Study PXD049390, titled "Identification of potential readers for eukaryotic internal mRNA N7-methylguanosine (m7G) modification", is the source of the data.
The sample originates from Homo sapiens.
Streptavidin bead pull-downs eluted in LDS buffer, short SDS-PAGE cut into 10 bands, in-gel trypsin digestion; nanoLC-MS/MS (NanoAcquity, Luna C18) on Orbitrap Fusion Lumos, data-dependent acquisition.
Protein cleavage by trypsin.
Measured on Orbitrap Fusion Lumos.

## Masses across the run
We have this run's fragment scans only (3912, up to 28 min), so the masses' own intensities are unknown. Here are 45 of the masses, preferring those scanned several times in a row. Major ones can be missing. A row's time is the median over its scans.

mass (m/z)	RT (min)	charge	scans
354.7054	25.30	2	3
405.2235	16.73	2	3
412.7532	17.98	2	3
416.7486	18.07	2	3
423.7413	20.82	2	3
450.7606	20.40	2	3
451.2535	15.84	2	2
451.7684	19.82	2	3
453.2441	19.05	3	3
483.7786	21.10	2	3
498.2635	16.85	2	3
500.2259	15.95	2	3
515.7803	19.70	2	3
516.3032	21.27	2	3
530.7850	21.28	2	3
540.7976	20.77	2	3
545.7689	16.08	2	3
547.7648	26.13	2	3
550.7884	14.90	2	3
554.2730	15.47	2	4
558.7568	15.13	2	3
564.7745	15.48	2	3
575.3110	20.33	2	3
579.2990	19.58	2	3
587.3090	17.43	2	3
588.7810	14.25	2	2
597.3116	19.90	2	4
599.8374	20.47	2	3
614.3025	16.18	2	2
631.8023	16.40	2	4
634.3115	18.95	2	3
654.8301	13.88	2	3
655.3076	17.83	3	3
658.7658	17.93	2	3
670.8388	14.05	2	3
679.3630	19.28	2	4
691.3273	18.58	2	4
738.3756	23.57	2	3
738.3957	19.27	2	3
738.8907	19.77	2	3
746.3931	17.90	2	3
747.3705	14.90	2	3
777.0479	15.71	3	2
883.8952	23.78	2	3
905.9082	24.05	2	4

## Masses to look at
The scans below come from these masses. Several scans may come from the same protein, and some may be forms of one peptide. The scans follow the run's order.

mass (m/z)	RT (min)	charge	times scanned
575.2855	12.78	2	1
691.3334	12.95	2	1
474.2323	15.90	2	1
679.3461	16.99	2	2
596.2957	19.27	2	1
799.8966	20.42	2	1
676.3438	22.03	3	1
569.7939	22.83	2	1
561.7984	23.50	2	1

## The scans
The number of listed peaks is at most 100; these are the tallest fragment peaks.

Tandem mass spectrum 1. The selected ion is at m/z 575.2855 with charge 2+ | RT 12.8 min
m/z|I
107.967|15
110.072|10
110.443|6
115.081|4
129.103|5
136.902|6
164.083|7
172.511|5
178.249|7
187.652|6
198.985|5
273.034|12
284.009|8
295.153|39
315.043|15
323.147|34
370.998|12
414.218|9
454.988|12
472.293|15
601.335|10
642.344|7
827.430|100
Assignments:
472.293,y(4)
601.335,y(5)
827.430,y(7)
414.218,y(7)^2
323.147,b(4)
295.153,a(4)
110.072,imm(H)
Sequence: AGGHPEEPLSR
Conf.: high, 90%
Source protein: Calcineurin-binding protein cabin-1 (CABIN1, Q9Y6J0)

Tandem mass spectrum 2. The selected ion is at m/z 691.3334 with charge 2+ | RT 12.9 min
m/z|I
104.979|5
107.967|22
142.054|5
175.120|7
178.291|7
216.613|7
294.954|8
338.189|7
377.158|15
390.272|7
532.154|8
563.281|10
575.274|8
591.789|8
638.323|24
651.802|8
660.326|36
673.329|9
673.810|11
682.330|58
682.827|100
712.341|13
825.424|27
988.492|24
Assignments:
175.120,y(1)
712.341,y(6)
825.424,y(7)
988.492,y(8)
563.281,y(9)^2
591.789,y(10)^2
377.158,b(4)-NH3
682.330,p-H2O^2
682.827,p-NH3^2
Sequence: QAGHYLHEEAAR
Conf.: very high, 99%
Source protein: Calcineurin-binding protein cabin-1 (CABIN1, Q9Y6J0)

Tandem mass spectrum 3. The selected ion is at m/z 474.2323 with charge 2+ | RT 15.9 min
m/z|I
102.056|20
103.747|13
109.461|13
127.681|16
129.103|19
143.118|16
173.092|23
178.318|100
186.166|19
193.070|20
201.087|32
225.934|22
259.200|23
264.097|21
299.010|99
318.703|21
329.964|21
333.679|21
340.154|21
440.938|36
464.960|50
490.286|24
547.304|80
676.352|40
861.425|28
Assignments:
490.286,y(4)
547.304,y(5)
676.352,y(6)
201.087,b(2)
102.056,a(1)
173.092,a(2)
Sequence: EAAEGPFAR
Conf.: very high, 99%
Source protein: Calcineurin-binding protein cabin-1 (CABIN1, Q9Y6J0)

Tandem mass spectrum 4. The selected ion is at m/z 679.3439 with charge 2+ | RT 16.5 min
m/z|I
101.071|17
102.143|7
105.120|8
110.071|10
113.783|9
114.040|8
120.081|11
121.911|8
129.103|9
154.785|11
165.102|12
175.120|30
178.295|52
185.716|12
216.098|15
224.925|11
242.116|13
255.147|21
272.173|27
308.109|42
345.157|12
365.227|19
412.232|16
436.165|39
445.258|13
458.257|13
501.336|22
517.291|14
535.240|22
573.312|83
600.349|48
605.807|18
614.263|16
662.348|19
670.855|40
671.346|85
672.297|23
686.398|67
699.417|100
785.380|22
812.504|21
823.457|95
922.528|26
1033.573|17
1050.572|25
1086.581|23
Assignments:
175.120,y(1)
445.258,y(4)
573.312,y(6)
686.398,y(7)
823.457,y(8)
412.232,y(8)^2
922.528,y(9)
1050.572,y(10)
605.807,y(11)^2
308.109,b(2)
436.165,b(3)
535.240,b(4)
672.297,b(5)
785.380,b(6)
517.291,y(10)-NH3^2
101.071,imm(Q)
110.071,imm(H)
120.081,imm(F)
Sequence: FC(cam)QVHLGAAAQR
Conf.: very high, 99%
Source protein: Calcineurin-binding protein cabin-1 (CABIN1, Q9Y6J0)

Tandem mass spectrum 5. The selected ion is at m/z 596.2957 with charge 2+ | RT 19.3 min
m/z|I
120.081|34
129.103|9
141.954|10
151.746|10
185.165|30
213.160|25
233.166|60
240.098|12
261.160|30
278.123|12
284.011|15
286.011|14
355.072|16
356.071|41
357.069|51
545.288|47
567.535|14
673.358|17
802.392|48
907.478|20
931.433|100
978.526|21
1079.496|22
Assignments:
545.288,y(4)
802.392,y(6)
931.433,y(7)
261.160,b(2)
233.166,a(2)
120.081,imm(F)
Sequence: IFEEQPC(cam)LR
Conf.: very high, 99%
Source protein: Calcineurin-binding protein cabin-1 (CABIN1, Q9Y6J0)

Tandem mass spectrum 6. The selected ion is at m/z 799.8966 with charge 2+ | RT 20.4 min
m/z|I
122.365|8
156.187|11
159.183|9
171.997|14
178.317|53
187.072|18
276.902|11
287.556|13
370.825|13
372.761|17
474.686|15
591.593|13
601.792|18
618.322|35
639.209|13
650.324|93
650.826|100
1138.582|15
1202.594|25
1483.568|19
Assignments:
1202.594,y(10)
601.792,y(10)^2
650.324,y(11)^2
187.072,b(2)
1138.582,y(10)-CH4SO
618.322,y(11)-CH4SO^2
650.826,y(11)^2 M+1
Sequence: GELPPELVQQM(ox)EGR
Conf.: low, 60%
Source protein: Calcineurin-binding protein cabin-1 (CABIN1, Q9Y6J0), if the peptide is right

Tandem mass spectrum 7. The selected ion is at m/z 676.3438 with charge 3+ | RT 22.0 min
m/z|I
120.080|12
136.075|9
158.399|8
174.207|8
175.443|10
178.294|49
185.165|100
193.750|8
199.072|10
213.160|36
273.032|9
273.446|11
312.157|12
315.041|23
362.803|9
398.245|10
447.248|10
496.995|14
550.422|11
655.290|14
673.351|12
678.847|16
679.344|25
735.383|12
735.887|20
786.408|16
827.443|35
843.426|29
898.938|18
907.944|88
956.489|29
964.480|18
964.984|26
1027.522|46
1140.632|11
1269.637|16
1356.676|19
Assignments:
398.245,y(4)
827.443,y(8)
956.489,y(9)
1027.522,y(10)
1269.637,y(12)
1356.676,y(13)
678.847,y(13)^2
735.383,y(14)^2
843.426,y(16)^2
907.944,y(17)^2
964.480,y(18)^2
213.160,b(2)
898.938,y(17)-H2O^2
185.165,a(2)
679.344,y(13)^2 M+1
735.887,y(14)^2 M+1
964.984,y(18)^2 M+1
Sequence: VLEDTLSELAEGSERPGPK
Conf.: high, 90%
Source protein: Calcineurin-binding protein cabin-1 (CABIN1, Q9Y6J0)

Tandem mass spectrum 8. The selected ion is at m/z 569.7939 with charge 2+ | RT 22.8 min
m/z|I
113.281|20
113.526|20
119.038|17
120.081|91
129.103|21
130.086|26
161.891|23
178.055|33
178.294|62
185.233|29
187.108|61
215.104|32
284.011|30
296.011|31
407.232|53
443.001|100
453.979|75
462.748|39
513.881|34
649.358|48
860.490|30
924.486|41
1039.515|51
Assignments:
407.232,y(3)
649.358,y(5)
924.486,y(7)
462.748,y(7)^2
1039.515,y(8)
215.104,b(2)
129.103,y(1)-H2O
130.086,y(1)-NH3
860.490,y(7)-CH4SO
187.108,a(2)
120.081,imm(F)
Sequence: VDFQELLM(ox)K
Conf.: very high, 99%
Source protein: Calcineurin-binding protein cabin-1 (CABIN1, Q9Y6J0)

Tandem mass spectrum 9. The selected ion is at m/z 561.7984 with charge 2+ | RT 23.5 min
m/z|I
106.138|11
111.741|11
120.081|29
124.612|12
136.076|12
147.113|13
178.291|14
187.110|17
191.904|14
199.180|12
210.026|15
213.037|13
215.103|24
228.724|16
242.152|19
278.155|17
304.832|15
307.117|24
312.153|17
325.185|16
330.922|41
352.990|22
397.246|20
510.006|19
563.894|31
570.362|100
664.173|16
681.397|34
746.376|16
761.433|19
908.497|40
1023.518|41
Relative to scan 8, this peptide measures about 15.99 Da lighter. The peaks in common include scan 8's b(2). Shifted by that mass: scan 8's y(7) to 908.497, y(8) to 1023.518.
Assignments:
147.113,y(1)
278.155,y(2)
761.433,y(6)
908.497,y(7)
1023.518,y(8)
215.103,b(2)
187.110,a(2)
120.081,imm(F)
Sequence: VDFQELLMK
Conf.: very high, 99%
Source protein: Calcineurin-binding protein cabin-1 (CABIN1, Q9Y6J0)

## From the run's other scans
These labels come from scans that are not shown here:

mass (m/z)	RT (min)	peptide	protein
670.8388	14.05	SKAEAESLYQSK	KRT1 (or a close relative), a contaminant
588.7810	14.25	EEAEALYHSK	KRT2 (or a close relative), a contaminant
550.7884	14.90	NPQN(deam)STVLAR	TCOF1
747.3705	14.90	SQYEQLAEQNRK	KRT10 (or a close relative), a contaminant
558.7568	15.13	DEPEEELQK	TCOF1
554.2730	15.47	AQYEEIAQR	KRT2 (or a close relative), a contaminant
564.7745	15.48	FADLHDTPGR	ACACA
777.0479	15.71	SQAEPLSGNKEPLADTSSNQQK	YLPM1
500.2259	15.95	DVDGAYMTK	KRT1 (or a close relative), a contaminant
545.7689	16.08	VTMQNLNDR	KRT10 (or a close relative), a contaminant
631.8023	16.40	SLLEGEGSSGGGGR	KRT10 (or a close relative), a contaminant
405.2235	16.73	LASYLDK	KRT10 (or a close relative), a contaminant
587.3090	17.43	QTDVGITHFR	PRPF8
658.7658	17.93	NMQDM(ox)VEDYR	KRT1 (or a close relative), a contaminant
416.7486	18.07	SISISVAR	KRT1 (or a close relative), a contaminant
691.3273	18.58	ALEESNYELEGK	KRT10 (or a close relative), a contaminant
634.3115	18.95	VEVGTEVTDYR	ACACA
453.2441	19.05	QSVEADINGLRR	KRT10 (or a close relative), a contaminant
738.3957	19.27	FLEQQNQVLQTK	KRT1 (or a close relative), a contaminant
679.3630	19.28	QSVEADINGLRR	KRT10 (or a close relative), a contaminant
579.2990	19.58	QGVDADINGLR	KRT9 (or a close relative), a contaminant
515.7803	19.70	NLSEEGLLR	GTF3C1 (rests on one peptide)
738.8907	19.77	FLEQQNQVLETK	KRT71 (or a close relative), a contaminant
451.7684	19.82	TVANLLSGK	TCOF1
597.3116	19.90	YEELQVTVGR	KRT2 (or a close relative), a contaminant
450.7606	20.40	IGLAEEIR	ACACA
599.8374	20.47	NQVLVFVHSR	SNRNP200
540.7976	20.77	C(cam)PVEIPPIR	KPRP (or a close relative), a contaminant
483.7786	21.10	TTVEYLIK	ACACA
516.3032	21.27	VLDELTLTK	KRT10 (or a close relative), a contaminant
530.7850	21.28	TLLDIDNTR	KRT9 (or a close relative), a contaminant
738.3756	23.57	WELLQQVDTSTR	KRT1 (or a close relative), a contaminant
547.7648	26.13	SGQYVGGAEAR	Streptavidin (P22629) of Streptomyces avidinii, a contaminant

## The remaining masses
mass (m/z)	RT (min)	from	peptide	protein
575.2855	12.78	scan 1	AGGHPEEPLSR	CABIN1
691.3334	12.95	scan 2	QAGHYLHEEAAR	CABIN1
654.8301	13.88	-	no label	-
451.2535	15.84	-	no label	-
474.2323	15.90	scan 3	EAAEGPFAR	CABIN1
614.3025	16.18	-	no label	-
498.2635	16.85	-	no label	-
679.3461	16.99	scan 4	FC(cam)QVHLGAAAQR	CABIN1
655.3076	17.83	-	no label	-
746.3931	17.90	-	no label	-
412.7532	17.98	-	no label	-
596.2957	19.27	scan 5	IFEEQPC(cam)LR	CABIN1
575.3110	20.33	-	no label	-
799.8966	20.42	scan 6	GELPPELVQQM(ox)EGR (uncertain)	CABIN1, if the peptide is right
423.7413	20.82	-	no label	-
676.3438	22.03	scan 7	VLEDTLSELAEGSERPGPK	CABIN1
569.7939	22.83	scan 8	VDFQELLM(ox)K	CABIN1
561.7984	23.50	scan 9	VDFQELLMK	CABIN1
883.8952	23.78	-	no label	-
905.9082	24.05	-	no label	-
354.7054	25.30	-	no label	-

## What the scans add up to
- Scans 1, 2, 3, 4, 5, 7, 8 and 9: 7 peptides of Calcineurin-binding protein cabin-1 (CABIN1, Q9Y6J0). These scans cover residues 201-209, 408-416, 1232-1243, 1293-1301, 1659-1677, 1832-1842 and 1907-1918 of its 2220 residues. Scan 6 may belong here too.